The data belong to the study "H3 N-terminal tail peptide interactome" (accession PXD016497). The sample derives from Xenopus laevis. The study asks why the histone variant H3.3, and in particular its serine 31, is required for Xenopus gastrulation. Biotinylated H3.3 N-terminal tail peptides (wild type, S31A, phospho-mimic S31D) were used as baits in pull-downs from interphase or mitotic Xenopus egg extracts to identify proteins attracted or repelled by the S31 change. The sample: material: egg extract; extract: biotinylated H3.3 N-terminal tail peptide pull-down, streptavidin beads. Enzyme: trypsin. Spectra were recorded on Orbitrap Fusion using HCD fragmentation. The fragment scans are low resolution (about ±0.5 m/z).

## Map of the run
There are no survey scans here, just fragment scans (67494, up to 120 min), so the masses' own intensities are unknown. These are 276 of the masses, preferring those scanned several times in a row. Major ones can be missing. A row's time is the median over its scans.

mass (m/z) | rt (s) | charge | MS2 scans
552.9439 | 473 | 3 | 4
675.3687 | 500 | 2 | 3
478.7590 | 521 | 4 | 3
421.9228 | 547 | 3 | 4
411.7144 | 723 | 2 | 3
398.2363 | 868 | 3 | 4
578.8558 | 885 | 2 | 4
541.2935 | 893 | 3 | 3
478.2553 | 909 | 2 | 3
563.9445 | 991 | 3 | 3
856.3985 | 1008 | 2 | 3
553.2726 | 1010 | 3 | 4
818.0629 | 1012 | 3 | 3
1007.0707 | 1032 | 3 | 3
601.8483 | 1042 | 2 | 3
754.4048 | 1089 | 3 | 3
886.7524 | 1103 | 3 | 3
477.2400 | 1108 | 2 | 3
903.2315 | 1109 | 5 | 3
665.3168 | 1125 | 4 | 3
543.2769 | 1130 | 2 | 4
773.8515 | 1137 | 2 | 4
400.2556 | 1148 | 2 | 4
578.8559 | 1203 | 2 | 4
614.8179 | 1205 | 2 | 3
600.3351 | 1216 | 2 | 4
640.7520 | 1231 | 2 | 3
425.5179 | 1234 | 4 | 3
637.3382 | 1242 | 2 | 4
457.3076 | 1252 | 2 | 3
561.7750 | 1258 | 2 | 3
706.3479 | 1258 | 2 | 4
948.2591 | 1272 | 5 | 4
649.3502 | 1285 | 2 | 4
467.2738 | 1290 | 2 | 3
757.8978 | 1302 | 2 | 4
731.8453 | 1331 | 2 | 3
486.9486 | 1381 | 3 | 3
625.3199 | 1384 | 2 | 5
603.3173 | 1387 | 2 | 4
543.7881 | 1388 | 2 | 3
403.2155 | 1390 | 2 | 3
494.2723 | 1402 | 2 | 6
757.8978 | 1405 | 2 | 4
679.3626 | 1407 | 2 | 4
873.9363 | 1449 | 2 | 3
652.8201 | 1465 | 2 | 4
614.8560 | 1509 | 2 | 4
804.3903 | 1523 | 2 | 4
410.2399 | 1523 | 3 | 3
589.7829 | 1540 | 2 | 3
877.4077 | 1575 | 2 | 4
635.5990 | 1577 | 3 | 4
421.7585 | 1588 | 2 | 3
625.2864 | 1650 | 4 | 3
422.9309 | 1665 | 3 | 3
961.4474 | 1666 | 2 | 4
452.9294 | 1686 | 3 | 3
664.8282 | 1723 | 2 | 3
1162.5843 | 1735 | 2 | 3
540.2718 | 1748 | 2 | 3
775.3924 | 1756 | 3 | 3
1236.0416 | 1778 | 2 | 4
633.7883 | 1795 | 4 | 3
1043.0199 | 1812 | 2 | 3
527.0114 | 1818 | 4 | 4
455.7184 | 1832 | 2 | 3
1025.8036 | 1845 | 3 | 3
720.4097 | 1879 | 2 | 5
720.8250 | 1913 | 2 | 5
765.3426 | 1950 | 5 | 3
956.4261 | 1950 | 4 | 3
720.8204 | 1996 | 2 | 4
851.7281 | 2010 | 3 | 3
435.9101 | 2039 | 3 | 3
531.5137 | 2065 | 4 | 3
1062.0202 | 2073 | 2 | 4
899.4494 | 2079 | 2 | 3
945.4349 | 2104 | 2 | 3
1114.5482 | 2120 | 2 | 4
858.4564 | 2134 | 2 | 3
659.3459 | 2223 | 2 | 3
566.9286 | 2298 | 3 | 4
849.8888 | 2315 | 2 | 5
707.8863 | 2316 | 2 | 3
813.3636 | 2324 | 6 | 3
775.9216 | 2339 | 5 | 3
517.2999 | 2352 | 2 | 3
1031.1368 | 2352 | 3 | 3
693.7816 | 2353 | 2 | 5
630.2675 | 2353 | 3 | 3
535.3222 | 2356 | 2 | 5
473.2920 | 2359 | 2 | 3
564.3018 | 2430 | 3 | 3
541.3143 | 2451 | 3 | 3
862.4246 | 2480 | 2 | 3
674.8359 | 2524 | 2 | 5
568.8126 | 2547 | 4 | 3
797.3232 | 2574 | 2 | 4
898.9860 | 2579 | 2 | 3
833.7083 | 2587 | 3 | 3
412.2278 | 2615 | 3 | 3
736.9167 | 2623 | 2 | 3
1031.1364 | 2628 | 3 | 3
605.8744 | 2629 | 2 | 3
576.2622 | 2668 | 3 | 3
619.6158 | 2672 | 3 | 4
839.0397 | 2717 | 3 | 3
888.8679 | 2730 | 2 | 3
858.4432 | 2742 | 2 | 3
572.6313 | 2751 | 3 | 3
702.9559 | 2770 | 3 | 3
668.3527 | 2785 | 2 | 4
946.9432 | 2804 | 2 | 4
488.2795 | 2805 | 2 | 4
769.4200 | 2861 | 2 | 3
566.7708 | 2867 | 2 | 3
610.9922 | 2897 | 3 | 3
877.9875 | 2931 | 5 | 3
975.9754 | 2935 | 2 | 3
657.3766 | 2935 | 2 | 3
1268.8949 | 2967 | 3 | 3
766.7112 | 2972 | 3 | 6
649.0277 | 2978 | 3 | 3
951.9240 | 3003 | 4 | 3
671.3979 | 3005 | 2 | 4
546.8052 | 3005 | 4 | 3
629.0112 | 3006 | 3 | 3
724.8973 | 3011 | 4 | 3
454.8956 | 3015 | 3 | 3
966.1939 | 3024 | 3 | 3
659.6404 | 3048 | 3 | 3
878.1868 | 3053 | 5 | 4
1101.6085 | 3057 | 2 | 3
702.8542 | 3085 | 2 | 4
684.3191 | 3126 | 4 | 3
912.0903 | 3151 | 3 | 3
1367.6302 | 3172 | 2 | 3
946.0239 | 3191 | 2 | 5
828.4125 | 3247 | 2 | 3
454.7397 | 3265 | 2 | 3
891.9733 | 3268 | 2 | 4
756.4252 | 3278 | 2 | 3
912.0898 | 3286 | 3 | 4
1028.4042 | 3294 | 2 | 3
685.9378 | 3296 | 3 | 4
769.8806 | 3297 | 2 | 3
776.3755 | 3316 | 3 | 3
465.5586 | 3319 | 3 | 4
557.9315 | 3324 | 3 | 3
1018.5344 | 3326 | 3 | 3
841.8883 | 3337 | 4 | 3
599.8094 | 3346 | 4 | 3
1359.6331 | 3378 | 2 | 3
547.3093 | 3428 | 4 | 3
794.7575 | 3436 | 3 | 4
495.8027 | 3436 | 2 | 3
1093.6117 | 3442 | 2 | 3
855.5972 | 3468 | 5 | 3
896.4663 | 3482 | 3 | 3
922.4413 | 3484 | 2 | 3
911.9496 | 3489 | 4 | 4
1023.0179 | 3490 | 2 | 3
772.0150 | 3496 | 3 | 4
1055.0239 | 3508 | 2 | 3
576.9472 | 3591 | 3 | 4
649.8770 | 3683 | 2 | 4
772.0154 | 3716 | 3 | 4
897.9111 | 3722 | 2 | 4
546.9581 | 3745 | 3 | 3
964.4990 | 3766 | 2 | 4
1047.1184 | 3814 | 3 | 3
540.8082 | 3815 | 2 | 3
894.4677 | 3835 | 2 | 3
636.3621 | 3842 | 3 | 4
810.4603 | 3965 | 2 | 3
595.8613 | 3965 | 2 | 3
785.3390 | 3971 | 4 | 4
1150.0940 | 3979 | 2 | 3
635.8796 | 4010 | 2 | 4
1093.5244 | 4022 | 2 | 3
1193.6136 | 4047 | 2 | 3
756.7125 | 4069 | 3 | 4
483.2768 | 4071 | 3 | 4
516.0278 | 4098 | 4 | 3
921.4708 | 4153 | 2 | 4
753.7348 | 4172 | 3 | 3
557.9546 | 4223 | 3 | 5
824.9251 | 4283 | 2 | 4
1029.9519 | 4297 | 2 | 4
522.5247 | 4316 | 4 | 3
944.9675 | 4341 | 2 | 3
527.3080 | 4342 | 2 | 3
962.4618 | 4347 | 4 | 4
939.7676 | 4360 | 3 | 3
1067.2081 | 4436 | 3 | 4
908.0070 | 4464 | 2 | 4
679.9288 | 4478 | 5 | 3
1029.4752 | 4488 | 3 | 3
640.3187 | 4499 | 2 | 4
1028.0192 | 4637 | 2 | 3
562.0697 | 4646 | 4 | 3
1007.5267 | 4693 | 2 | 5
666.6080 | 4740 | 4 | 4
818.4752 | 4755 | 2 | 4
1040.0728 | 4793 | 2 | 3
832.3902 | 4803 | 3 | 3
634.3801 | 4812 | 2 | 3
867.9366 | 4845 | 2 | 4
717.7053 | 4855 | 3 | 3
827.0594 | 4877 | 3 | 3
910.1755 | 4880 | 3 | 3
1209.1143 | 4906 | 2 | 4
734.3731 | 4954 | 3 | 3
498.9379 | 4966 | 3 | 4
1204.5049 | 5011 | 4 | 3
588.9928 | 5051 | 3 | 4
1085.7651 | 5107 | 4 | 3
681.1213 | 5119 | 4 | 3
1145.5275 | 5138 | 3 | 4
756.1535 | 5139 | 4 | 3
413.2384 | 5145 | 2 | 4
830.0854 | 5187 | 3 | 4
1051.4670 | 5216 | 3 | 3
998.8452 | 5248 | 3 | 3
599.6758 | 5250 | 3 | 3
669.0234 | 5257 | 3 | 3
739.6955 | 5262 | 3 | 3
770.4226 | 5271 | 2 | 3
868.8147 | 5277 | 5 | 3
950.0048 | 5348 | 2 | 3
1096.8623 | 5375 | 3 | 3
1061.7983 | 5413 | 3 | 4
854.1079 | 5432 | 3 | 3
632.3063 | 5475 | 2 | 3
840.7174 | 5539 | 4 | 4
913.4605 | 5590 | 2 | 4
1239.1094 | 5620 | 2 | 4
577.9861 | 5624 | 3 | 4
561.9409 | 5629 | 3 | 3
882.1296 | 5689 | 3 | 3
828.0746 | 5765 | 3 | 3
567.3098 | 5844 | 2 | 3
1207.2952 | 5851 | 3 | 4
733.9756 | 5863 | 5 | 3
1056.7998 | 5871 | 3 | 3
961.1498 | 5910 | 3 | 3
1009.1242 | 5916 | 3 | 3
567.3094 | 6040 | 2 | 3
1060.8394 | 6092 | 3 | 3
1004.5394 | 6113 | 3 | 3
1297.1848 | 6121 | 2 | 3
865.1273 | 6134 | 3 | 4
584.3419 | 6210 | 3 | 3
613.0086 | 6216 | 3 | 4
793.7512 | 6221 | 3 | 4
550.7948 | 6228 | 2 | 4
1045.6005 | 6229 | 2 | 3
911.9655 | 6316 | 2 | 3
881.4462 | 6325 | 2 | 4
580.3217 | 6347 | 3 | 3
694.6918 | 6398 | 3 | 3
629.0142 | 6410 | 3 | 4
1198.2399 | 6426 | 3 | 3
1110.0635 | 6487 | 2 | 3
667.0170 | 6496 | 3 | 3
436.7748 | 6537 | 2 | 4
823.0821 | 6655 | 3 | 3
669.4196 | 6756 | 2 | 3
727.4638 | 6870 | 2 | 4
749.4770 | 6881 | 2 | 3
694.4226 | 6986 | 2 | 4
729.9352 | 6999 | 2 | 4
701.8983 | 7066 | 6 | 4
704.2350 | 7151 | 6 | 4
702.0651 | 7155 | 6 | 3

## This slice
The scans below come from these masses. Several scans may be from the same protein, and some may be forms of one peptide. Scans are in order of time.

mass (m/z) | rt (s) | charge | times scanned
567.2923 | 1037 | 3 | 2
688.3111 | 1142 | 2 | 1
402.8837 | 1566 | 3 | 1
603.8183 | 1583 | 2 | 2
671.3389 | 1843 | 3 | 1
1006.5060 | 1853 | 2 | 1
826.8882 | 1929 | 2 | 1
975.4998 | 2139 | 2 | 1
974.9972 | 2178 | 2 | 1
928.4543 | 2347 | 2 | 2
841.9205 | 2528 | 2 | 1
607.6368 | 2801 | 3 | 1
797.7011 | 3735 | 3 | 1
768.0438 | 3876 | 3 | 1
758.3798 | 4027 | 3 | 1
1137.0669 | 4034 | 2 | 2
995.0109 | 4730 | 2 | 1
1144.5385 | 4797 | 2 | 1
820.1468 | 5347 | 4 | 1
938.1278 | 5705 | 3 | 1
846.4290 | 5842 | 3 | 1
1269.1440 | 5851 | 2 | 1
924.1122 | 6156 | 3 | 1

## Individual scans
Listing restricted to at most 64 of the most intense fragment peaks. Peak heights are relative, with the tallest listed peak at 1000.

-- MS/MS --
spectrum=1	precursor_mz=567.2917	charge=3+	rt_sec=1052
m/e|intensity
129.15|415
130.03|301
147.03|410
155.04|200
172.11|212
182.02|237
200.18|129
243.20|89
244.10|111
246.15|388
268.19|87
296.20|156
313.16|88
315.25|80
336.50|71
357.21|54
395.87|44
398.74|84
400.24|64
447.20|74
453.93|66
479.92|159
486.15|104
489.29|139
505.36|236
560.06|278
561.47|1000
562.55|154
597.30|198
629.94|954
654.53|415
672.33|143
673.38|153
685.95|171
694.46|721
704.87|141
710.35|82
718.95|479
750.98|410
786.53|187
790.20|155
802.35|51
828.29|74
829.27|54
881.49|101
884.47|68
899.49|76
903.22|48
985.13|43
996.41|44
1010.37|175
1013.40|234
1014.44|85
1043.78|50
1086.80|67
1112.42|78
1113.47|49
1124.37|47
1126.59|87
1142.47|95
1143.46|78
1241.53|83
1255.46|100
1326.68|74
Sequences that fit:
- QALEGERNELANEVK (confidence 99%)
Protein: Myosin-9 (myh9.L, O93522)
Marked peaks:
m/z 129.15: y1-H2O
m/z 147.03: y1
m/z 172.11: a2
m/z 182.02: b2-H2O
m/z 200.18: b2
m/z 246.15: y2
m/z 296.20: b3-NH3
m/z 313.16: b3
m/z 357.21: y3-H2O
m/z 489.29: y4
m/z 505.36: b9-H2O++
m/z 560.06: y5
m/z 561.47: precursor-H2O+++
m/z 597.30: b11-H2O++
m/z 629.94: y11++
m/z 654.53: b12-H2O++
m/z 673.38: y6
m/z 694.46: y12++
m/z 718.95: b13-H2O++
m/z 750.98: y13++
m/z 786.53: y14++
m/z 802.35: y7
m/z 899.49: y8-NH3
m/z 1241.53: y11-NH3

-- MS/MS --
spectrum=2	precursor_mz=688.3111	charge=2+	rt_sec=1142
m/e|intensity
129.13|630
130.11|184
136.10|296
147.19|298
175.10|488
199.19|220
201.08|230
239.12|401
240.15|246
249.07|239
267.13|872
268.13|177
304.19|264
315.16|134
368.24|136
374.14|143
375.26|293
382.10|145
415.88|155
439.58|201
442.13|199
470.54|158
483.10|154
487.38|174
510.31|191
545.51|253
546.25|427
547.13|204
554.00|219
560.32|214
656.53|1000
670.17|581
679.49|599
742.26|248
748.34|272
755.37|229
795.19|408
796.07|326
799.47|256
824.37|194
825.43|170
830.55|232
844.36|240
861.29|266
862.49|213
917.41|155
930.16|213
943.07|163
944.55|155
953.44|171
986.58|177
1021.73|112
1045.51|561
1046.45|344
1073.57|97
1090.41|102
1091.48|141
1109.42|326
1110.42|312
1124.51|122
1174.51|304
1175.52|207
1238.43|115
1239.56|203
Sequences that fit:
- HETM(ox)ISDLEER (confidence 99%)
Protein: Myosin-9 (myh9.L, O93522)
Marked peaks:
m/z 175.10: y1
m/z 239.12: a2
m/z 249.07: b2-H2O
m/z 267.13: b2
m/z 304.19: y2
m/z 368.24: b3
m/z 546.25: y4
m/z 547.13: y4 13C
m/z 679.49: precursor-H2O++
m/z 748.34: y6
m/z 844.36: y7-NH3
m/z 861.29: y7
m/z 1091.48: y9-H2O
m/z 1109.42: y9
m/z 1238.43: y10

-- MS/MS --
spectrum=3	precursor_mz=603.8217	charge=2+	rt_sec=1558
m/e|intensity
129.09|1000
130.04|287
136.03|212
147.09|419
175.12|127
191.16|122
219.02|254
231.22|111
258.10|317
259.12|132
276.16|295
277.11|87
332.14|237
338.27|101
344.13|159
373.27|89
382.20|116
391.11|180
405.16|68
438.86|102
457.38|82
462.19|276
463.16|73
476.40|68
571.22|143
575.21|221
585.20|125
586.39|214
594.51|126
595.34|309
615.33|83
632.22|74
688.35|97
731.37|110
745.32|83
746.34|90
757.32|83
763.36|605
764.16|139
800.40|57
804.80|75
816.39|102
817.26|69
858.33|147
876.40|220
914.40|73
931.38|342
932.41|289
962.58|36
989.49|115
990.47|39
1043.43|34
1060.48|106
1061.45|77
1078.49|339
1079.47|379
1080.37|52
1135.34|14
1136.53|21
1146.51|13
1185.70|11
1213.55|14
Sequences that fit:
- KFDQLLGEEK (confidence 99%)
Protein: Myosin-9 (myh9.L, O93522)
Marked peaks:
m/z 129.09: y1-H2O
m/z 147.09: y1
m/z 258.10: b2-H2O
m/z 276.16: y2 or b2
m/z 373.27: b6++ or b3-H2O
m/z 391.11: b3
m/z 405.16: y3
m/z 457.38: y8-H2O++ or b8-H2O++
m/z 462.19: y4
m/z 463.16: y4 13C
m/z 575.21: y5
m/z 615.33: b5-NH3
m/z 632.22: b5
m/z 688.35: y6
m/z 745.32: b6
m/z 816.39: y7
m/z 817.26: y7 13C
m/z 931.38: y8
m/z 1043.43: b9-NH3
m/z 1060.48: b9
m/z 1078.49: y9

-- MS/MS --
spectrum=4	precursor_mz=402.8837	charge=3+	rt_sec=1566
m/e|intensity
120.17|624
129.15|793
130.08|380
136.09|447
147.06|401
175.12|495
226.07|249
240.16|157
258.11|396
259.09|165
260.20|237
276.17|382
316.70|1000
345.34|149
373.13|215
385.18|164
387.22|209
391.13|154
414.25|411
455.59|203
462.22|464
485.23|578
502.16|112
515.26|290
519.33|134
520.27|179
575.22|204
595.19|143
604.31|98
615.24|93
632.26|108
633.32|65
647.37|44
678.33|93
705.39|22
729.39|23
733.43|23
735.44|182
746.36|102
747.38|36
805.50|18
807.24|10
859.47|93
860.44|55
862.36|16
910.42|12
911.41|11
Same neutral mass as scan 3, at another charge and at about the same time. The peaks in common include scan 3's b3, b5, y1, y4 and y5.
Sequences that fit:
- KFDQLLGEEK (confidence 99%)
Protein: Myosin-9 (myh9.L, O93522)
Marked peaks:
m/z 120.17: F immonium
m/z 129.15: y1-H2O
m/z 147.06: y1
m/z 258.11: b2-H2O or y2-H2O
m/z 260.20: b4++
m/z 276.17: y2 or b2
m/z 316.70: b5++
m/z 373.13: b3-H2O or b6++
m/z 387.22: y3-H2O
m/z 391.13: b3
m/z 462.22: y4
m/z 502.16: b4-NH3
m/z 519.33: b4
m/z 575.22: y5
m/z 615.24: b5-NH3
m/z 632.26: b5

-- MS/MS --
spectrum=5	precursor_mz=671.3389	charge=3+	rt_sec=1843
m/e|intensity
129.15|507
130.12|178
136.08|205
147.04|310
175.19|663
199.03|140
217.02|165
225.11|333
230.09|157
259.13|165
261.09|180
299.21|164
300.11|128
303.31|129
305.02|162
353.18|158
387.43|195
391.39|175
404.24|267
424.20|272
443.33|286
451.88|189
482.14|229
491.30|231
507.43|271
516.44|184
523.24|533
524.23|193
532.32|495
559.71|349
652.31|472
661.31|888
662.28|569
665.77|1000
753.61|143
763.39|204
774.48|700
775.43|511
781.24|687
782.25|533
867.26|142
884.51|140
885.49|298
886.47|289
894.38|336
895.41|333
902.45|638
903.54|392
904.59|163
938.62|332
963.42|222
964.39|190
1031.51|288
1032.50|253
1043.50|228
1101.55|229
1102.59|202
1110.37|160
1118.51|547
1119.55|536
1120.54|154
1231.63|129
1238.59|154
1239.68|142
Sequences that fit:
- HSQAVEELSEQLEQTKR (confidence 99%)
Protein: Myosin-9 (myh9.L, O93522)
Marked peaks:
m/z 175.19: y1
m/z 225.11: b2
m/z 303.31: y2
m/z 353.18: b3
m/z 391.39: b7++
m/z 404.24: y3
m/z 424.20: b4
m/z 451.88: y7++
m/z 491.30: b9++
m/z 507.43: y8-H2O++
m/z 516.44: y8++
m/z 523.24: b5
m/z 524.23: b5 13C
m/z 532.32: y4
m/z 559.71: y9++
m/z 652.31: b6
m/z 661.31: y5
m/z 763.39: b7-H2O
m/z 774.48: y6
m/z 781.24: b7
m/z 884.51: y7-H2O
m/z 885.49: y7-NH3 or y15-H2O++
m/z 894.38: b8 or y15++
m/z 902.45: y7
m/z 903.54: y7 13C
m/z 963.42: b9-H2O
m/z 1031.51: y8
m/z 1101.55: y9-NH3
m/z 1102.59: y9-NH3 13C
m/z 1110.37: b10
m/z 1118.51: y9
m/z 1231.63: y10
m/z 1238.59: b11
m/z 1239.68: b11 13C

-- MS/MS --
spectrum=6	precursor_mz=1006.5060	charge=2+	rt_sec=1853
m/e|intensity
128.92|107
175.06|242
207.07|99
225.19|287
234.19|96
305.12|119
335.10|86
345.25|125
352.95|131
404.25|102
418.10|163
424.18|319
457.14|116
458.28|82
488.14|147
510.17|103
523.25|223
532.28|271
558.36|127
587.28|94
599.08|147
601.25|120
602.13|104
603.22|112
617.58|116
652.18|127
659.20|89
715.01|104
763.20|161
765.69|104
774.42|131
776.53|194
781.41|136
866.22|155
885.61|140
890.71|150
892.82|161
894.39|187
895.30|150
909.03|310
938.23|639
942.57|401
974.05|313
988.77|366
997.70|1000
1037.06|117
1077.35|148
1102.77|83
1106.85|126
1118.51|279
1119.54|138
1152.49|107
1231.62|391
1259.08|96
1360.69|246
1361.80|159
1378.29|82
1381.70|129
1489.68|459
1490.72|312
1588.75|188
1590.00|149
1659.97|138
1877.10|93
The same neutral mass as scan 5, in a different charge state and at about the same time. The peaks in common include scan 5's b6, b7, y1, y3, y4, y6, y9 and y10.
Sequences that fit:
- HSQAVEELSEQLEQTKR (confidence 99%)
Protein: Myosin-9 (myh9.L, O93522)
Marked peaks:
m/z 175.06: y1
m/z 207.07: b2-H2O
m/z 225.19: b2
m/z 335.10: b3-H2O
m/z 404.25: y3
m/z 424.18: b4
m/z 523.25: b5
m/z 532.28: y4
m/z 652.18: b6
m/z 763.20: b7-H2O
m/z 774.42: y6
m/z 781.41: b7
m/z 894.39: b8
m/z 938.23: y16++
m/z 997.70: precursor-H2O++
m/z 1118.51: y9
m/z 1119.54: y9 13C
m/z 1231.62: y10
m/z 1360.69: y11
m/z 1361.80: y11 13C
m/z 1489.68: y12
m/z 1490.72: y12 13C
m/z 1588.75: y13

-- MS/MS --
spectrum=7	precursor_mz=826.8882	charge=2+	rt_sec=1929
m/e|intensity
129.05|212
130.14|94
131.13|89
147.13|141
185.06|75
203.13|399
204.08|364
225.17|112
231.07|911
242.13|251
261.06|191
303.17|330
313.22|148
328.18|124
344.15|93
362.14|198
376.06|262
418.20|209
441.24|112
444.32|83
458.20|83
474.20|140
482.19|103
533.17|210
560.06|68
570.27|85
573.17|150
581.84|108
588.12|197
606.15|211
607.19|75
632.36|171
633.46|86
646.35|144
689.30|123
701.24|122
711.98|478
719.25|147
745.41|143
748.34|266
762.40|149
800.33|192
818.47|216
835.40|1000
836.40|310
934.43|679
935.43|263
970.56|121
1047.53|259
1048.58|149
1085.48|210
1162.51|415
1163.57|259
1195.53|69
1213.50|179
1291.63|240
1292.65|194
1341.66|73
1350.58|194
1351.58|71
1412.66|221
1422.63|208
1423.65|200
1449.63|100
Sequences that fit:
- TEMEDLVSSKDDVGK (confidence 99%)
Protein: Myosin-9 (myh9.L, O93522)
Marked peaks:
m/z 129.05: y1-H2O
m/z 147.13: y1
m/z 203.13: a2
m/z 231.07: b2
m/z 303.17: y3
m/z 344.15: b3-H2O
m/z 362.14: b3
m/z 418.20: y4
m/z 533.17: y5
m/z 581.84: y11++
m/z 588.12: b5-H2O
m/z 606.15: b5
m/z 607.19: b5 13C
m/z 646.35: y12++
m/z 701.24: b6-H2O
m/z 711.98: y13++
m/z 719.25: b6
m/z 748.34: y7
m/z 800.33: b7-H2O
m/z 835.40: y8
m/z 836.40: y8 13C
m/z 934.43: y9
m/z 935.43: y9 13C
m/z 1047.53: y10
m/z 1048.58: y10 13C
m/z 1162.51: y11
m/z 1163.57: y11 13C
m/z 1291.63: y12
m/z 1292.65: y12 13C
m/z 1350.58: b12
m/z 1351.58: b12 13C
m/z 1422.63: y13
m/z 1423.65: y13 13C
m/z 1449.63: b13

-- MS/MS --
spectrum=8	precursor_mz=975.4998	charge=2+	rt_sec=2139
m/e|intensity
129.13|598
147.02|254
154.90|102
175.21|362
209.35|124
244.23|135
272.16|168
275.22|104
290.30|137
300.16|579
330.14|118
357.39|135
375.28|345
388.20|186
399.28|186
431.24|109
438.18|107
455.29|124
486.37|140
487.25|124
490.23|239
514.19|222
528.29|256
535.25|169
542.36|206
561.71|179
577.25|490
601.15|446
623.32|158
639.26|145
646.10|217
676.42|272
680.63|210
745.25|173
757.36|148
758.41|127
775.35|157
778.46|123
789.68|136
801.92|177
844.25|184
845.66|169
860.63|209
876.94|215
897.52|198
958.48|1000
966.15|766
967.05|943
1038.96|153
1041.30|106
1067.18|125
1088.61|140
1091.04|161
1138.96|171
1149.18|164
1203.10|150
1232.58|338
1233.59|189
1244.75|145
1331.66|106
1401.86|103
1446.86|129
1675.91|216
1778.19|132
Sequences that fit:
- KMDENVGSLETVEELKK picked at isotope +1 (confidence 98%)
Protein: Myosin-9 (myh9.L, O93522)
Marked peaks:
m/z 129.13: y1-H2O or y2-H2O++
m/z 147.02: y1
m/z 275.22: y2
m/z 375.28: b3
m/z 388.20: y3
m/z 431.24: b8++
m/z 601.15: b5-NH3
m/z 745.25: y6
m/z 757.36: b7-NH3
m/z 844.25: b8-NH3
m/z 958.48: y8-NH3
m/z 966.15: precursor-H2O++
m/z 1088.61: y9
m/z 1232.58: y11
m/z 1233.59: y11 13C
m/z 1331.66: y12

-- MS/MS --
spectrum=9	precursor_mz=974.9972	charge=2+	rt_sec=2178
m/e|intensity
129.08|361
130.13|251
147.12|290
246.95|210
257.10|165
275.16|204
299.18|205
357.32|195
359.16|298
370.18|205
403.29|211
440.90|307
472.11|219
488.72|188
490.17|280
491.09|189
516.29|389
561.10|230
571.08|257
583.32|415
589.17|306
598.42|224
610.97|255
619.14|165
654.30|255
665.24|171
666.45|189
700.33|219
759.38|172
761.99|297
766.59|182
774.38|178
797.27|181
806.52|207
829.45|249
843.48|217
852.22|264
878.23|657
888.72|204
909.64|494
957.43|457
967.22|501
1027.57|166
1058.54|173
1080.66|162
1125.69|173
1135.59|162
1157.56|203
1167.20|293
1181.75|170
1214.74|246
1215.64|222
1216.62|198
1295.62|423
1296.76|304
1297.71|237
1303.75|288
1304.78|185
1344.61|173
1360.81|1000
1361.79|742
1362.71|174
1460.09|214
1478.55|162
Sequences that fit:
- MDENVGSLETVEELKKK (confidence 99%)
Protein: Myosin-9 (myh9.L, O93522)
Marked peaks:
m/z 129.08: y1-H2O
m/z 147.12: y1
m/z 246.95: b2
m/z 257.10: y2-H2O
m/z 275.16: y2
m/z 403.29: y3
m/z 472.11: b4-H2O
m/z 490.17: b4
m/z 516.29: y4
m/z 589.17: b5
m/z 774.38: y6
m/z 852.22: y15++
m/z 909.64: y16++
m/z 957.43: b9-H2O
m/z 1058.54: b10-H2O
m/z 1157.56: b11-H2O
m/z 1303.75: y11
m/z 1304.78: y11 13C
m/z 1360.81: y12
m/z 1361.79: y12 13C

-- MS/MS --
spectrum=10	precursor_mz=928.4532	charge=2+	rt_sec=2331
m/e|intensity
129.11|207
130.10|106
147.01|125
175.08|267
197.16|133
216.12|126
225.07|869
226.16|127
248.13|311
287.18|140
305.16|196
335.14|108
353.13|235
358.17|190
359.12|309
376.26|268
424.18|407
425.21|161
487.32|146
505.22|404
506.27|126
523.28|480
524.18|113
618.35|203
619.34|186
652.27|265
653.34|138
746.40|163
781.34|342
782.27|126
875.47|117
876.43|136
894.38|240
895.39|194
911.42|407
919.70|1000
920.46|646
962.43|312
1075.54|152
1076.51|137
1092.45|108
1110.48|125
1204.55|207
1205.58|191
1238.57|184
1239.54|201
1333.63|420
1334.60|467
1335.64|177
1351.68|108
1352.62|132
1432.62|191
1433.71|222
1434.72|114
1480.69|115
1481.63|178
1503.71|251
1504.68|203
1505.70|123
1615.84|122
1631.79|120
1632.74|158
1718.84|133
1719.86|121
Against scan 5, this peptide measures about 156.10 Da lighter. Recurring here: that scan's b2, b3, b4, b5, b6, b7, b10 and b11. Shifted by that mass: scan 5's y2 to 147.01 (y1 here), y3 to 248.13 (y2 here), y4 to 376.26 (y3 here), y5 to 505.22 (y4 here), y6 to 618.35 (y5 here).
Sequences that fit:
- HSQAVEELSEQLEQTK (confidence 99%)
Protein: Myosin-9 (myh9.L, O93522)
Marked peaks:
m/z 129.11: y1-H2O
m/z 147.01: y1
m/z 197.16: a2
m/z 225.07: b2
m/z 248.13: y2
m/z 335.14: b3-H2O
m/z 353.13: b3
m/z 358.17: y3-H2O
m/z 376.26: y3
m/z 424.18: b4
m/z 425.21: b4 13C
m/z 487.32: y4-H2O
m/z 505.22: y4
m/z 523.28: b5
m/z 524.18: b5 13C
m/z 618.35: y5
m/z 652.27: b6
m/z 653.34: b6 13C
m/z 746.40: y6
m/z 781.34: b7
m/z 782.27: b7 13C
m/z 875.47: y7
m/z 876.43: b8-H2O
m/z 894.38: b8
m/z 919.70: precursor-H2O++
m/z 962.43: y8
m/z 1075.54: y9
m/z 1092.45: b10-H2O
m/z 1110.48: b10
m/z 1204.55: y10
m/z 1205.58: y10 13C
m/z 1238.57: b11
m/z 1333.63: y11
m/z 1334.60: b12-NH3
m/z 1335.64: b12-NH3 13C
m/z 1351.68: b12
m/z 1432.62: y12
m/z 1480.69: b13
m/z 1503.71: y13
m/z 1504.68: y13 13C
m/z 1631.79: y14
m/z 1718.84: y15
m/z 1719.86: y15 13C

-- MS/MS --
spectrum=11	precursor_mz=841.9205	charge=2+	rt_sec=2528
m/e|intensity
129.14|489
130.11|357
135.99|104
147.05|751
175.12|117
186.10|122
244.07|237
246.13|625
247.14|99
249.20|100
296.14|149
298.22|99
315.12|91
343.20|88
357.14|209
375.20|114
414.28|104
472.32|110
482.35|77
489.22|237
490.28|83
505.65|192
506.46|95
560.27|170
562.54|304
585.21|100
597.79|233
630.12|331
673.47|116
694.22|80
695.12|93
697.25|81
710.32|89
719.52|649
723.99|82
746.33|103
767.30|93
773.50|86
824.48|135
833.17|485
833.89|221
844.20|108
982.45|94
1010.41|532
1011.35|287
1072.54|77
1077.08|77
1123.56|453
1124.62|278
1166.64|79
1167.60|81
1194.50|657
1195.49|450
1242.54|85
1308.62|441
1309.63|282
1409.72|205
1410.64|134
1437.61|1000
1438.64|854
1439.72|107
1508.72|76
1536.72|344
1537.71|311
Against scan 1, this peptide measures about 17.03 Da lighter. The peaks in common include that scan's y1, y2, y4, y5, y6, y11++ and y12++. Moved by the same mass: that scan's b3 to 296.14.
Sequences that fit:
- (pyro)-QALEGERNELANEVK (confidence 99%)
Protein: Myosin-9 (myh9.L, O93522)
Marked peaks:
m/z 129.14: y1-H2O
m/z 147.05: y1
m/z 246.13: y2
m/z 296.14: b3
m/z 357.14: y3-H2O
m/z 375.20: y3
m/z 482.35: b5
m/z 489.22: y4
m/z 490.28: y4 13C
m/z 505.65: b9++
m/z 560.27: y5
m/z 597.79: b11++
m/z 630.12: y11++
m/z 673.47: y6
m/z 694.22: y12++
m/z 719.52: b13++
m/z 767.30: b7
m/z 833.17: precursor-H2O++
m/z 833.89: precursor-NH3++
m/z 982.45: a9
m/z 1010.41: b9
m/z 1011.35: b9 13C
m/z 1072.54: y9
m/z 1123.56: b10
m/z 1124.62: b10 13C
m/z 1166.64: a11
m/z 1194.50: b11
m/z 1195.49: b11 13C
m/z 1308.62: b12
m/z 1309.63: b12 13C
m/z 1437.61: b13
m/z 1438.64: b13 13C
m/z 1508.72: a14
m/z 1536.72: b14
m/z 1537.71: b14 13C

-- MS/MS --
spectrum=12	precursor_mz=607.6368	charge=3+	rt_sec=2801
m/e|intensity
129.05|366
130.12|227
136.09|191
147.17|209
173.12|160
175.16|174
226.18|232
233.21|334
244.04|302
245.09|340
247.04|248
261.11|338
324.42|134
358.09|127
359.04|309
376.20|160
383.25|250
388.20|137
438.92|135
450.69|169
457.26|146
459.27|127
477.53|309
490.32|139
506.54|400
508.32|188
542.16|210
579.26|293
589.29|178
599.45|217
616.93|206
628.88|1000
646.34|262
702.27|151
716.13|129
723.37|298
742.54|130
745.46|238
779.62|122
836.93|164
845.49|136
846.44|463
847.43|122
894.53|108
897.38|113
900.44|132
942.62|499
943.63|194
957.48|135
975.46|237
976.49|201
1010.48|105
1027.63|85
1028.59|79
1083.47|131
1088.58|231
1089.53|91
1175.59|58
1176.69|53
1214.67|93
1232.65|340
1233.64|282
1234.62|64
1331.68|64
Against scan 9, the neutral mass is about 128.09 Da lighter. Shared peaks include that scan's b2, b5 and y1. Shifted by that mass, divided by the ion's charge: scan 9's y4 to 388.20 (y3 here), y6 to 646.34 (y5 here), y12 to 1232.65 (y11 here), y16++ to 845.49 (y15++ here).
Sequences that fit:
- MDENVGSLETVEELKK (confidence 99%)
Protein: Myosin-9 (myh9.L, O93522)
Marked peaks:
m/z 129.05: y1-H2O
m/z 147.17: y1
m/z 247.04: b2
m/z 358.09: b3-H2O
m/z 376.20: b3
m/z 388.20: y3
m/z 579.26: b11-H2O++ or y10-H2O++
m/z 589.29: b5
m/z 616.93: y11++
m/z 646.34: y5
m/z 716.13: b7-NH3
m/z 723.37: y13++
m/z 745.46: y6
m/z 845.49: y15++
m/z 846.44: y7
m/z 847.43: y7 13C
m/z 975.46: y8 or b9
m/z 1088.58: y9
m/z 1089.53: y9 13C
m/z 1214.67: y11-H2O
m/z 1232.65: y11
m/z 1233.64: y11 13C
m/z 1331.68: y12

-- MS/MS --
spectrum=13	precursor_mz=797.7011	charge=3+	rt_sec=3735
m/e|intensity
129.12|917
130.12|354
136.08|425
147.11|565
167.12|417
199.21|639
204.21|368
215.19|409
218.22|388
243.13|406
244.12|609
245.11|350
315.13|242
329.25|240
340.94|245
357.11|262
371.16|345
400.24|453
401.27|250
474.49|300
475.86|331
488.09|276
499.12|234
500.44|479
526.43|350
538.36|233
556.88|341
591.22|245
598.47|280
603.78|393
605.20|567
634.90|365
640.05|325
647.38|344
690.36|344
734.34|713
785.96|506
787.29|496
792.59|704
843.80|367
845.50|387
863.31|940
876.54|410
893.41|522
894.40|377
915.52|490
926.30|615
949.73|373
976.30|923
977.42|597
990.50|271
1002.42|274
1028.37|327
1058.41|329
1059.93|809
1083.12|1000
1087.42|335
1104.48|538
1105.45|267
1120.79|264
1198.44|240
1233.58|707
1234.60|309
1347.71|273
Sequences that fit:
- QMEDEKNGLLEQLEEEEEAK (confidence 99%)
Protein: Myosin-9 (myh9.L, O93522)
Marked peaks:
m/z 129.12: y1-H2O
m/z 147.11: y1
m/z 218.22: y2
m/z 329.25: y3-H2O
m/z 371.16: b3-H2O
m/z 605.20: y5
m/z 734.34: y6
m/z 863.31: y7
m/z 976.30: y8
m/z 977.42: y8 13C
m/z 1002.42: y17++
m/z 1087.42: b18++
m/z 1104.48: y9
m/z 1105.45: y9 13C
m/z 1233.58: y10
m/z 1234.60: y10 13C

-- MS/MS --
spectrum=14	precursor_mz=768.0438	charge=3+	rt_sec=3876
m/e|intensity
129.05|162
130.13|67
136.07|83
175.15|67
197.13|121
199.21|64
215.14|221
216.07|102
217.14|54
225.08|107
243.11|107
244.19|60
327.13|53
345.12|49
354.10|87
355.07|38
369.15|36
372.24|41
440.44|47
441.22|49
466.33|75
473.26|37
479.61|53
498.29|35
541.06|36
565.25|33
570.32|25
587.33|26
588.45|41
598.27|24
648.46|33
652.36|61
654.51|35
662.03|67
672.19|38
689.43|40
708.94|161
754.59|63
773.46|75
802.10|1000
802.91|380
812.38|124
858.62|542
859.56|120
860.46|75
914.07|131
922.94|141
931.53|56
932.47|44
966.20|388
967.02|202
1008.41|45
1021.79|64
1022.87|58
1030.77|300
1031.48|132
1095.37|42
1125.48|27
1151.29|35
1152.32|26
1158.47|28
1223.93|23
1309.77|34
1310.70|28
Sequences that fit:
- ELESQIGELQEDLESERAAR (confidence 99%)
Protein: Myosin-9 (myh9.L, O93522)
Marked peaks:
m/z 175.15: y1
m/z 215.14: a2
m/z 225.08: b2-H2O
m/z 243.11: b2
m/z 354.10: b3-H2O
m/z 372.24: b3
m/z 441.22: b4-H2O
m/z 466.33: y8++
m/z 473.26: y4
m/z 570.32: b5-NH3
m/z 587.33: b5
m/z 588.45: y10++
m/z 652.36: y11++
m/z 689.43: y6
m/z 708.94: y12++
m/z 773.46: y13++
m/z 802.10: y14++
m/z 858.62: y15++
m/z 922.94: y16++
m/z 931.53: y8
m/z 966.20: y17++
m/z 1030.77: y18++

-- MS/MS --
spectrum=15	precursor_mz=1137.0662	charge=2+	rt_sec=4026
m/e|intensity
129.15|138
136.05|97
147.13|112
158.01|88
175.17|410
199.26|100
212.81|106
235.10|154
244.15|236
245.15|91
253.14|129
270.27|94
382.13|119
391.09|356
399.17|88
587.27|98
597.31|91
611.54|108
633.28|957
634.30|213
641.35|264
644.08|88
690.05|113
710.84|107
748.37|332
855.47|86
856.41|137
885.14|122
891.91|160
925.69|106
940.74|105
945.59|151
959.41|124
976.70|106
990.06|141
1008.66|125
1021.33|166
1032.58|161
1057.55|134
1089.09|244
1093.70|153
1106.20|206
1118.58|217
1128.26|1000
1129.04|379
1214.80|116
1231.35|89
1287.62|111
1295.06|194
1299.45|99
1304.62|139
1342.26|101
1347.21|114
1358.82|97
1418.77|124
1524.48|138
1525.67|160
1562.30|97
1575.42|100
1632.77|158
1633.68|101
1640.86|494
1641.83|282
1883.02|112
Sequences that fit:
- IRELESQIGELQEDLESER (confidence 99%)
Protein: Myosin-9 (myh9.L, O93522)
Marked peaks:
m/z 158.01: y1-NH3
m/z 175.17: y1
m/z 253.14: b2-NH3
m/z 270.27: b2
m/z 382.13: b3-NH3
m/z 391.09: y3
m/z 399.17: b3
m/z 633.28: y5
m/z 634.30: y5 13C
m/z 641.35: b5
m/z 748.37: y6
m/z 856.41: b7
m/z 1118.58: y9
m/z 1128.26: precursor-H2O++
m/z 1287.62: y11-NH3
m/z 1304.62: y11
m/z 1525.67: b13
m/z 1632.77: y14
m/z 1633.68: y14 13C
m/z 1640.86: b14
m/z 1641.83: b14 13C
m/z 1883.02: b16

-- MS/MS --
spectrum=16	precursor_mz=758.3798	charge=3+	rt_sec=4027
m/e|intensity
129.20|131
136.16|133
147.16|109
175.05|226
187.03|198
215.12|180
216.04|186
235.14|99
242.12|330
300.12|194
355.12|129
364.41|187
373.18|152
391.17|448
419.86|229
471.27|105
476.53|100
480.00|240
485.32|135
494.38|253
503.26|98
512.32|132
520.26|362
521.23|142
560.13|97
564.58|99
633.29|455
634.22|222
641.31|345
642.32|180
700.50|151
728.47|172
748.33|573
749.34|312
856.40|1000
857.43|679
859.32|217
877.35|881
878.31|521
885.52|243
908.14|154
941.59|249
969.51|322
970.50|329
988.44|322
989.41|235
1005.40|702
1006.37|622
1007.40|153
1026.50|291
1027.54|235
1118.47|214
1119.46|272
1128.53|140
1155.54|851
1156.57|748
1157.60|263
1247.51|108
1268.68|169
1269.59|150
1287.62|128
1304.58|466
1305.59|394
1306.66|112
The same neutral mass as scan 15, in a different charge state and at about the same time. Recurring here: scan 15's b5, b7, y1, y3, y5, y6, y9 and y11.
Sequences that fit:
- IRELESQIGELQEDLESER (confidence 99%)
Protein: Myosin-9 (myh9.L, O93522)
Marked peaks:
m/z 175.05: y1
m/z 242.12: a2
m/z 373.18: y3-H2O
m/z 391.17: y3
m/z 485.32: b8++
m/z 503.26: y8++ or y4-NH3
m/z 512.32: b4
m/z 520.26: y4
m/z 521.23: y4 13C
m/z 560.13: y9++
m/z 633.29: y5
m/z 634.22: y5 13C
m/z 641.31: b5
m/z 642.32: b5 13C
m/z 728.47: b6
m/z 748.33: y6
m/z 749.34: y6 13C
m/z 856.40: b7
m/z 857.43: b7 13C
m/z 859.32: y7-H2O
m/z 877.35: y7
m/z 878.31: y7 13C
m/z 969.51: b8
m/z 1005.40: y8
m/z 1026.50: b9
m/z 1027.54: b9 13C
m/z 1118.47: y9
m/z 1155.54: b10
m/z 1156.57: b10 13C
m/z 1247.51: y10
m/z 1268.68: b11
m/z 1269.59: b11 13C
m/z 1304.58: y11
m/z 1305.59: y11 13C

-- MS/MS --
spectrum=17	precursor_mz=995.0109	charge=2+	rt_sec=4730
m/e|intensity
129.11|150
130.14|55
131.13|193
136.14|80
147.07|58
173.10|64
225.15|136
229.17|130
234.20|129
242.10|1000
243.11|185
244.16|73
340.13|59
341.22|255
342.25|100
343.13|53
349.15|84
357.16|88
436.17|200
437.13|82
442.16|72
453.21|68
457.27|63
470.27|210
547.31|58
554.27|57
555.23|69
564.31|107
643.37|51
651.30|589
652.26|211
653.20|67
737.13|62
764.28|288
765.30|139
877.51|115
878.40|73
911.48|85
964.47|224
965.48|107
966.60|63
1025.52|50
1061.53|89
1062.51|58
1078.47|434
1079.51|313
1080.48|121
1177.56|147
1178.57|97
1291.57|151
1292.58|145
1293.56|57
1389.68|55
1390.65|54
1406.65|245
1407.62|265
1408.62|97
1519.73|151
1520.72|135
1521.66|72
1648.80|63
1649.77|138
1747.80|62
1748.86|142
Sequences that fit:
- LQVELDNVNSLLSQSDSK (confidence 99%)
Protein: Myosin-9 (myh9.L, O93522)
Marked peaks:
m/z 129.11: y1-H2O
m/z 147.07: y1
m/z 225.15: b2-NH3
m/z 234.20: y2
m/z 242.10: b2
m/z 341.22: b3
m/z 349.15: y3
m/z 436.17: y4
m/z 437.13: y4 13C
m/z 442.16: a4
m/z 453.21: b4-NH3
m/z 470.27: b4
m/z 547.31: y5-NH3
m/z 555.23: a5
m/z 564.31: y5
m/z 651.30: y6
m/z 652.26: y6 13C
m/z 764.28: y7
m/z 765.30: y7 13C
m/z 877.51: y8
m/z 878.40: y8 13C
m/z 911.48: b8
m/z 964.47: y9
m/z 965.48: y9 13C
m/z 1025.52: b9
m/z 1061.53: y10-NH3
m/z 1062.51: y10-NH3 13C
m/z 1078.47: y10
m/z 1079.51: y10 13C
m/z 1177.56: y11
m/z 1178.57: y11 13C
m/z 1291.57: y12
m/z 1292.58: y12 13C
m/z 1389.68: y13-NH3
m/z 1390.65: y13-NH3 13C
m/z 1406.65: y13
m/z 1407.62: b13-H2O
m/z 1408.62: b13-H2O 13C
m/z 1519.73: y14
m/z 1520.72: y14 13C
m/z 1648.80: y15
m/z 1747.80: y16

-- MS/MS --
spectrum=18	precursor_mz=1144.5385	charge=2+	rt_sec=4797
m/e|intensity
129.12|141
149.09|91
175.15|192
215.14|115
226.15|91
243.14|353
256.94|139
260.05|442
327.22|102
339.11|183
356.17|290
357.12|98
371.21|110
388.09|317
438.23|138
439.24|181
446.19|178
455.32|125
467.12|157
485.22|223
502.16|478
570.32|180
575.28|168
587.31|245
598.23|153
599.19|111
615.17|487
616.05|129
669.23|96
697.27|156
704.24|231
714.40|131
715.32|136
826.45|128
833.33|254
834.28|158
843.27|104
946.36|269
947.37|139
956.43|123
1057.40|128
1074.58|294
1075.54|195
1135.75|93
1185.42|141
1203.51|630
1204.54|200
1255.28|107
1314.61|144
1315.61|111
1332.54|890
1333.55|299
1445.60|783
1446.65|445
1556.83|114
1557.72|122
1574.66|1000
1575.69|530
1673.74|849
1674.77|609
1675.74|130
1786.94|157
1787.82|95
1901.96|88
Sequences that fit:
- MQQNIVELEEQLEEEEAAR (confidence 99%)
Protein: Myosin-9 (myh9.L, O93522)
Marked peaks:
m/z 175.15: y1
m/z 260.05: b2
m/z 371.21: b3-NH3
m/z 388.09: b3
m/z 446.19: y4
m/z 485.22: b4-NH3
m/z 502.16: b4
m/z 575.28: y5
m/z 587.31: a5
m/z 598.23: b5-NH3
m/z 615.17: b5
m/z 616.05: b5 13C
m/z 697.27: b6-NH3
m/z 704.24: y6
m/z 714.40: b6
m/z 826.45: b7-NH3
m/z 833.33: y7
m/z 834.28: y7 13C
m/z 843.27: b7
m/z 946.36: y8
m/z 947.37: y8 13C
m/z 956.43: b8
m/z 1057.40: y9-NH3
m/z 1074.58: y9
m/z 1075.54: y9 13C
m/z 1135.75: precursor-H2O++
m/z 1185.42: y10-H2O
m/z 1203.51: y10
m/z 1204.54: y10 13C
m/z 1314.61: a11 or y11-H2O
m/z 1332.54: y11
m/z 1333.55: y11 13C
m/z 1445.60: y12
m/z 1446.65: y12 13C
m/z 1557.72: y13-NH3
m/z 1574.66: y13
m/z 1575.69: y13 13C
m/z 1673.74: y14
m/z 1674.77: y14 13C
m/z 1786.94: y15
m/z 1787.82: y15 13C

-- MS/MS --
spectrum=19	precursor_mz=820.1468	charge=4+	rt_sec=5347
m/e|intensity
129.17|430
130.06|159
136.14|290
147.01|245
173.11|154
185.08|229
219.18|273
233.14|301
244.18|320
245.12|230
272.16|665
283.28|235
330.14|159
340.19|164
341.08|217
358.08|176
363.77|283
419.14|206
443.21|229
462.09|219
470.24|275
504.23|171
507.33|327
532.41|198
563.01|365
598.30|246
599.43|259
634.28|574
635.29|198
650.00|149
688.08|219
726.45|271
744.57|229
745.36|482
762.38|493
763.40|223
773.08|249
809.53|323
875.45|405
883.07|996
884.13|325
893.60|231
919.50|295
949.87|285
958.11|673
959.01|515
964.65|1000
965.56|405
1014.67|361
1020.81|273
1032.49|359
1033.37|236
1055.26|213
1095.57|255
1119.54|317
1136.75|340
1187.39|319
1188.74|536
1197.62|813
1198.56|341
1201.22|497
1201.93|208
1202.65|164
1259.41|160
Sequences that fit:
- RALEQQAEEMKTQLEELEDELQATEDAK picked at isotope +2 (confidence 98%)
Protein: Myosin-9 (myh9.L, O93522)
Marked peaks:
m/z 129.17: a1 or y1-H2O
m/z 147.01: y1
m/z 363.77: b6++
m/z 462.09: y4
m/z 470.24: b4
m/z 598.30: b5
m/z 634.28: y6
m/z 635.29: y6 13C
m/z 726.45: b6
m/z 762.38: y7
m/z 763.40: y7 13C
m/z 875.45: y8
m/z 893.60: b15++ or y23+++
m/z 958.11: b16++
m/z 1014.67: b17++
m/z 1119.54: y10
m/z 1136.75: b19++
m/z 1201.22: b20++

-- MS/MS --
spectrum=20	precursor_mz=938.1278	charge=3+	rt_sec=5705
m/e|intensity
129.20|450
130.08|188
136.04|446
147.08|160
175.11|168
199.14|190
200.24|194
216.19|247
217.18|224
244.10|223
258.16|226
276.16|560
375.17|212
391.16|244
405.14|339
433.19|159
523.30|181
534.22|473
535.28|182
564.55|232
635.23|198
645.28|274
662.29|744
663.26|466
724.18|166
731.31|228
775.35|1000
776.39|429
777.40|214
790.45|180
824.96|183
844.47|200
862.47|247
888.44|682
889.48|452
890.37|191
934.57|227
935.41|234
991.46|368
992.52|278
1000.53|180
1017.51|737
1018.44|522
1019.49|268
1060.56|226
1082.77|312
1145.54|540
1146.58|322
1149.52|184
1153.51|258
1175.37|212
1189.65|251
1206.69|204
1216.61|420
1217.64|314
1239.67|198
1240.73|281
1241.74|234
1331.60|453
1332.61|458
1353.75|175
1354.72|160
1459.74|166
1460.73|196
Sequences that fit:
- LGKDFSTLESQFQDAQELLQEETR (confidence 99%)
Protein: Myosin-9 (myh9.L, O93522)
Marked peaks:
m/z 175.11: y1
m/z 258.16: y2-H2O
m/z 276.16: y2
m/z 375.17: b7++
m/z 405.14: y3
m/z 534.22: y4
m/z 535.28: y4 13C
m/z 645.28: y5-NH3
m/z 662.29: y5
m/z 731.31: b7-H2O
m/z 775.35: y6
m/z 776.39: y6 13C
m/z 844.47: b8-H2O
m/z 862.47: b8
m/z 888.44: y7
m/z 889.48: y7 13C
m/z 991.46: b9
m/z 992.52: b9 13C
m/z 1000.53: y8-NH3
m/z 1017.51: y8
m/z 1018.44: y8 13C
m/z 1060.56: b10-H2O
m/z 1082.77: y18++
m/z 1145.54: y9
m/z 1146.58: y9 13C
m/z 1206.69: b11
m/z 1216.61: y10
m/z 1217.64: y10 13C
m/z 1331.60: y11
m/z 1332.61: y11 13C
m/z 1353.75: b12
m/z 1354.72: b12 13C
m/z 1459.74: y12

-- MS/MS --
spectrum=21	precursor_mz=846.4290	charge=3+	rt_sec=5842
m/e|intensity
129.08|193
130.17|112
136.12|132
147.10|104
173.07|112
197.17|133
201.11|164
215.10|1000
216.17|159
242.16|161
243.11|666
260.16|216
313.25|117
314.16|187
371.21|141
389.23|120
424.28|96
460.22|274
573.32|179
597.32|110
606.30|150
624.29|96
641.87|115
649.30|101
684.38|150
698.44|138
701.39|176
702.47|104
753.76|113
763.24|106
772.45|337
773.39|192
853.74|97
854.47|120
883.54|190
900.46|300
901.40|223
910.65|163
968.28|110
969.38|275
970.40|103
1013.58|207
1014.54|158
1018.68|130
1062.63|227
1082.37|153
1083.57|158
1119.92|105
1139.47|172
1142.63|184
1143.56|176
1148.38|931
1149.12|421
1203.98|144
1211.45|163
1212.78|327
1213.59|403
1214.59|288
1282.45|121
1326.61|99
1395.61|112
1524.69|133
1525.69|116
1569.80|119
Sequences that fit:
- LEGDSTDLHDQIAELQAQIAELK (confidence 99%)
Protein: Myosin-9 (myh9.L, O93522)
Marked peaks:
m/z 129.08: y1-H2O
m/z 147.10: y1
m/z 215.10: a2
m/z 242.16: y2-H2O
m/z 243.11: b2
m/z 260.16: y2
m/z 371.21: y3-H2O
m/z 389.23: y3
m/z 460.22: y4
m/z 573.32: y5
m/z 597.32: b11-H2O++
m/z 606.30: b11++
m/z 684.38: y6-NH3
m/z 698.44: b13++
m/z 701.39: y6
m/z 702.47: y6 13C
m/z 763.24: b14++
m/z 772.45: y7
m/z 773.39: y7 13C
m/z 883.54: b16++
m/z 900.46: y8
m/z 901.40: y8 13C
m/z 910.65: y16++
m/z 968.28: y17++ or b9
m/z 1013.58: y9
m/z 1014.54: y9 13C
m/z 1018.68: y18++
m/z 1083.57: b10
m/z 1119.92: y20++
m/z 1139.47: b21++
m/z 1142.63: y10
m/z 1148.38: y21++
m/z 1211.45: b11
m/z 1212.78: y22++
m/z 1213.59: y11
m/z 1214.59: y11 13C
m/z 1326.61: y12
m/z 1395.61: b13
m/z 1524.69: b14
m/z 1525.69: b14 13C
m/z 1569.80: y14

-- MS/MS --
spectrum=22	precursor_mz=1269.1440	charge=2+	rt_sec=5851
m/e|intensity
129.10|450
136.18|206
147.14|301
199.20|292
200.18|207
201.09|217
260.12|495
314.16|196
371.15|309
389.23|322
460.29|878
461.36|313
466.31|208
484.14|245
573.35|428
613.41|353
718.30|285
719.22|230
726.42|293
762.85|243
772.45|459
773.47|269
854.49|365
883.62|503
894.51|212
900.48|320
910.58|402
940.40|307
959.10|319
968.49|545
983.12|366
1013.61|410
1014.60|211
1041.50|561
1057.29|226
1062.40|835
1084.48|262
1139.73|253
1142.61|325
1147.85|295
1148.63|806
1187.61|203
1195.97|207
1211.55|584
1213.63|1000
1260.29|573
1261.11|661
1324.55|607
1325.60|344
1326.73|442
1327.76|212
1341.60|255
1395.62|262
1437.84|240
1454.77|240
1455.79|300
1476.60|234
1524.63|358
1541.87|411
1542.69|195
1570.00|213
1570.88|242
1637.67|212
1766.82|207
The same neutral mass as scan 21, in a different charge state and at about the same time. The peaks in common include that scan's y7, y8, y9, y10, y11, y12, y14 and y16++.
Sequences that fit:
- LEGDSTDLHDQIAELQAQIAELK (confidence 99%)
Protein: Myosin-9 (myh9.L, O93522)
Marked peaks:
m/z 129.10: y1-H2O
m/z 147.14: y1
m/z 260.12: y2
m/z 389.23: y3
m/z 460.29: y4
m/z 461.36: y4 13C
m/z 484.14: b5-H2O
m/z 573.35: y5
m/z 718.30: b7
m/z 762.85: b14++
m/z 772.45: y7
m/z 773.47: y7 13C
m/z 883.62: b16++
m/z 900.48: y8
m/z 910.58: y16++
m/z 940.40: a9
m/z 968.49: b9
m/z 983.12: b18++
m/z 1013.61: y9
m/z 1014.60: y9 13C
m/z 1062.40: y19++
m/z 1139.73: b21++ or y21-NH3++
m/z 1142.61: y10
m/z 1211.55: b11
m/z 1213.63: y11
m/z 1260.29: precursor-H2O++
m/z 1261.11: precursor-NH3++
m/z 1324.55: b12
m/z 1325.60: b12 13C
m/z 1326.73: y12
m/z 1327.76: y12 13C
m/z 1395.62: b13
m/z 1437.84: y13-NH3
m/z 1454.77: y13
m/z 1524.63: b14
m/z 1570.00: y14
m/z 1570.88: y14 13C
m/z 1637.67: b15

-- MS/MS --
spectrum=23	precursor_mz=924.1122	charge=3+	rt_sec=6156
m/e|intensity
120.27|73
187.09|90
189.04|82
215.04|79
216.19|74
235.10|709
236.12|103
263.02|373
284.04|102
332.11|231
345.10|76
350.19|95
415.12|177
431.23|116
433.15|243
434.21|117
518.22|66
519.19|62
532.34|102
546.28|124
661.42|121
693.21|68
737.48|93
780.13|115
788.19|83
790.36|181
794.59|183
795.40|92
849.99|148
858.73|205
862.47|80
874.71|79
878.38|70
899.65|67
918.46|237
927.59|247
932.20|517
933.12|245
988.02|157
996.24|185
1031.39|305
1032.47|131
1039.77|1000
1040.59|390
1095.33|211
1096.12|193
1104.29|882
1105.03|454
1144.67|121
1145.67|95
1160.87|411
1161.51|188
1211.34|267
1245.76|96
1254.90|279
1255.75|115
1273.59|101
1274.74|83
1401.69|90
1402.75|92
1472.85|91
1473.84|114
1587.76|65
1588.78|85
Sequences that fit:
- DFSTLESQFQDAQELLQEETRQK (confidence 99%)
Protein: Myosin-9 (myh9.L, O93522)
Marked peaks:
m/z 120.27: F immonium
m/z 235.10: a2
m/z 263.02: b2
m/z 332.11: b3-H2O
m/z 350.19: b3
m/z 431.23: y3
m/z 433.15: b4-H2O
m/z 532.34: y4
m/z 546.28: b5-H2O
m/z 661.42: y5
m/z 693.21: b6
m/z 780.13: b7
m/z 790.36: y6
m/z 794.59: y13++
m/z 858.73: y14++
m/z 918.46: y7
m/z 932.20: y15++
m/z 996.24: y16++
m/z 1031.39: y8
m/z 1032.47: y8 13C
m/z 1039.77: y17++
m/z 1104.29: y18++
m/z 1144.67: y9
m/z 1145.67: y9 13C
m/z 1160.87: y19++
m/z 1161.51: b20-H2O++
m/z 1211.34: y20++
m/z 1245.76: y21-H2O++
m/z 1254.90: y21++
m/z 1273.59: y10
m/z 1274.74: y10 13C
m/z 1401.69: y11
m/z 1402.75: y11 13C
m/z 1472.85: y12
m/z 1587.76: y13

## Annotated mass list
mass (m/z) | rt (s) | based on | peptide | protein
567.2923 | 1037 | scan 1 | QALEGERNELANEVK | myh9.L
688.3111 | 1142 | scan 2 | HETM(ox)ISDLEER | myh9.L
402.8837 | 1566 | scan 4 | KFDQLLGEEK | myh9.L
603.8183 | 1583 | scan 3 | KFDQLLGEEK | myh9.L
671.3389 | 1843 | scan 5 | HSQAVEELSEQLEQTKR | myh9.L
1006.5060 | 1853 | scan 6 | HSQAVEELSEQLEQTKR | myh9.L
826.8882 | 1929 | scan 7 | TEMEDLVSSKDDVGK | myh9.L
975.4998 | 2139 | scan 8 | KMDENVGSLETVEELKK picked at isotope +1 | myh9.L
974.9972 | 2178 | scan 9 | MDENVGSLETVEELKKK | myh9.L
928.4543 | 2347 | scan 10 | HSQAVEELSEQLEQTK | myh9.L
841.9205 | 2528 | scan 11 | (pyro)-QALEGERNELANEVK | myh9.L
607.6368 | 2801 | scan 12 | MDENVGSLETVEELKK | myh9.L
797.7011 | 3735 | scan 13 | QMEDEKNGLLEQLEEEEEAK | myh9.L
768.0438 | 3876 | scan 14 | ELESQIGELQEDLESERAAR | myh9.L
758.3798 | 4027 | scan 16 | IRELESQIGELQEDLESER | myh9.L
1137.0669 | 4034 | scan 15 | IRELESQIGELQEDLESER | myh9.L
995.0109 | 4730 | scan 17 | LQVELDNVNSLLSQSDSK | myh9.L
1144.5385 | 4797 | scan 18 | MQQNIVELEEQLEEEEAAR | myh9.L
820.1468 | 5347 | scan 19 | RALEQQAEEMKTQLEELEDELQATEDAK picked at isotope +2 | myh9.L
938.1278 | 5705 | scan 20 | LGKDFSTLESQFQDAQELLQEETR | myh9.L
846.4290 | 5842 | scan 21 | LEGDSTDLHDQIAELQAQIAELK | myh9.L
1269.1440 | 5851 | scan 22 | LEGDSTDLHDQIAELQAQIAELK | myh9.L
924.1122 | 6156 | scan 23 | DFSTLESQFQDAQELLQEETRQK | myh9.L

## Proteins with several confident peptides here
- Scans 1, 2, 3, 4, 5, 6, 7, 8, 9, 10, 11, 12, 13, 14, 15, 16, 17, 18, 19, 20, 21, 22 and 23: 18 peptides of Myosin-9 (myh9.L, O93522). These scans cover residues 941-959, 1025-1035, 1053-1075, 1106-1127, 1194-1210, 1220-1234, 1278-1295, 1299-1324, 1333-1352, 1372-1389, 1445-1454, 1504-1518 and 1528-1555 of its 1964 residues.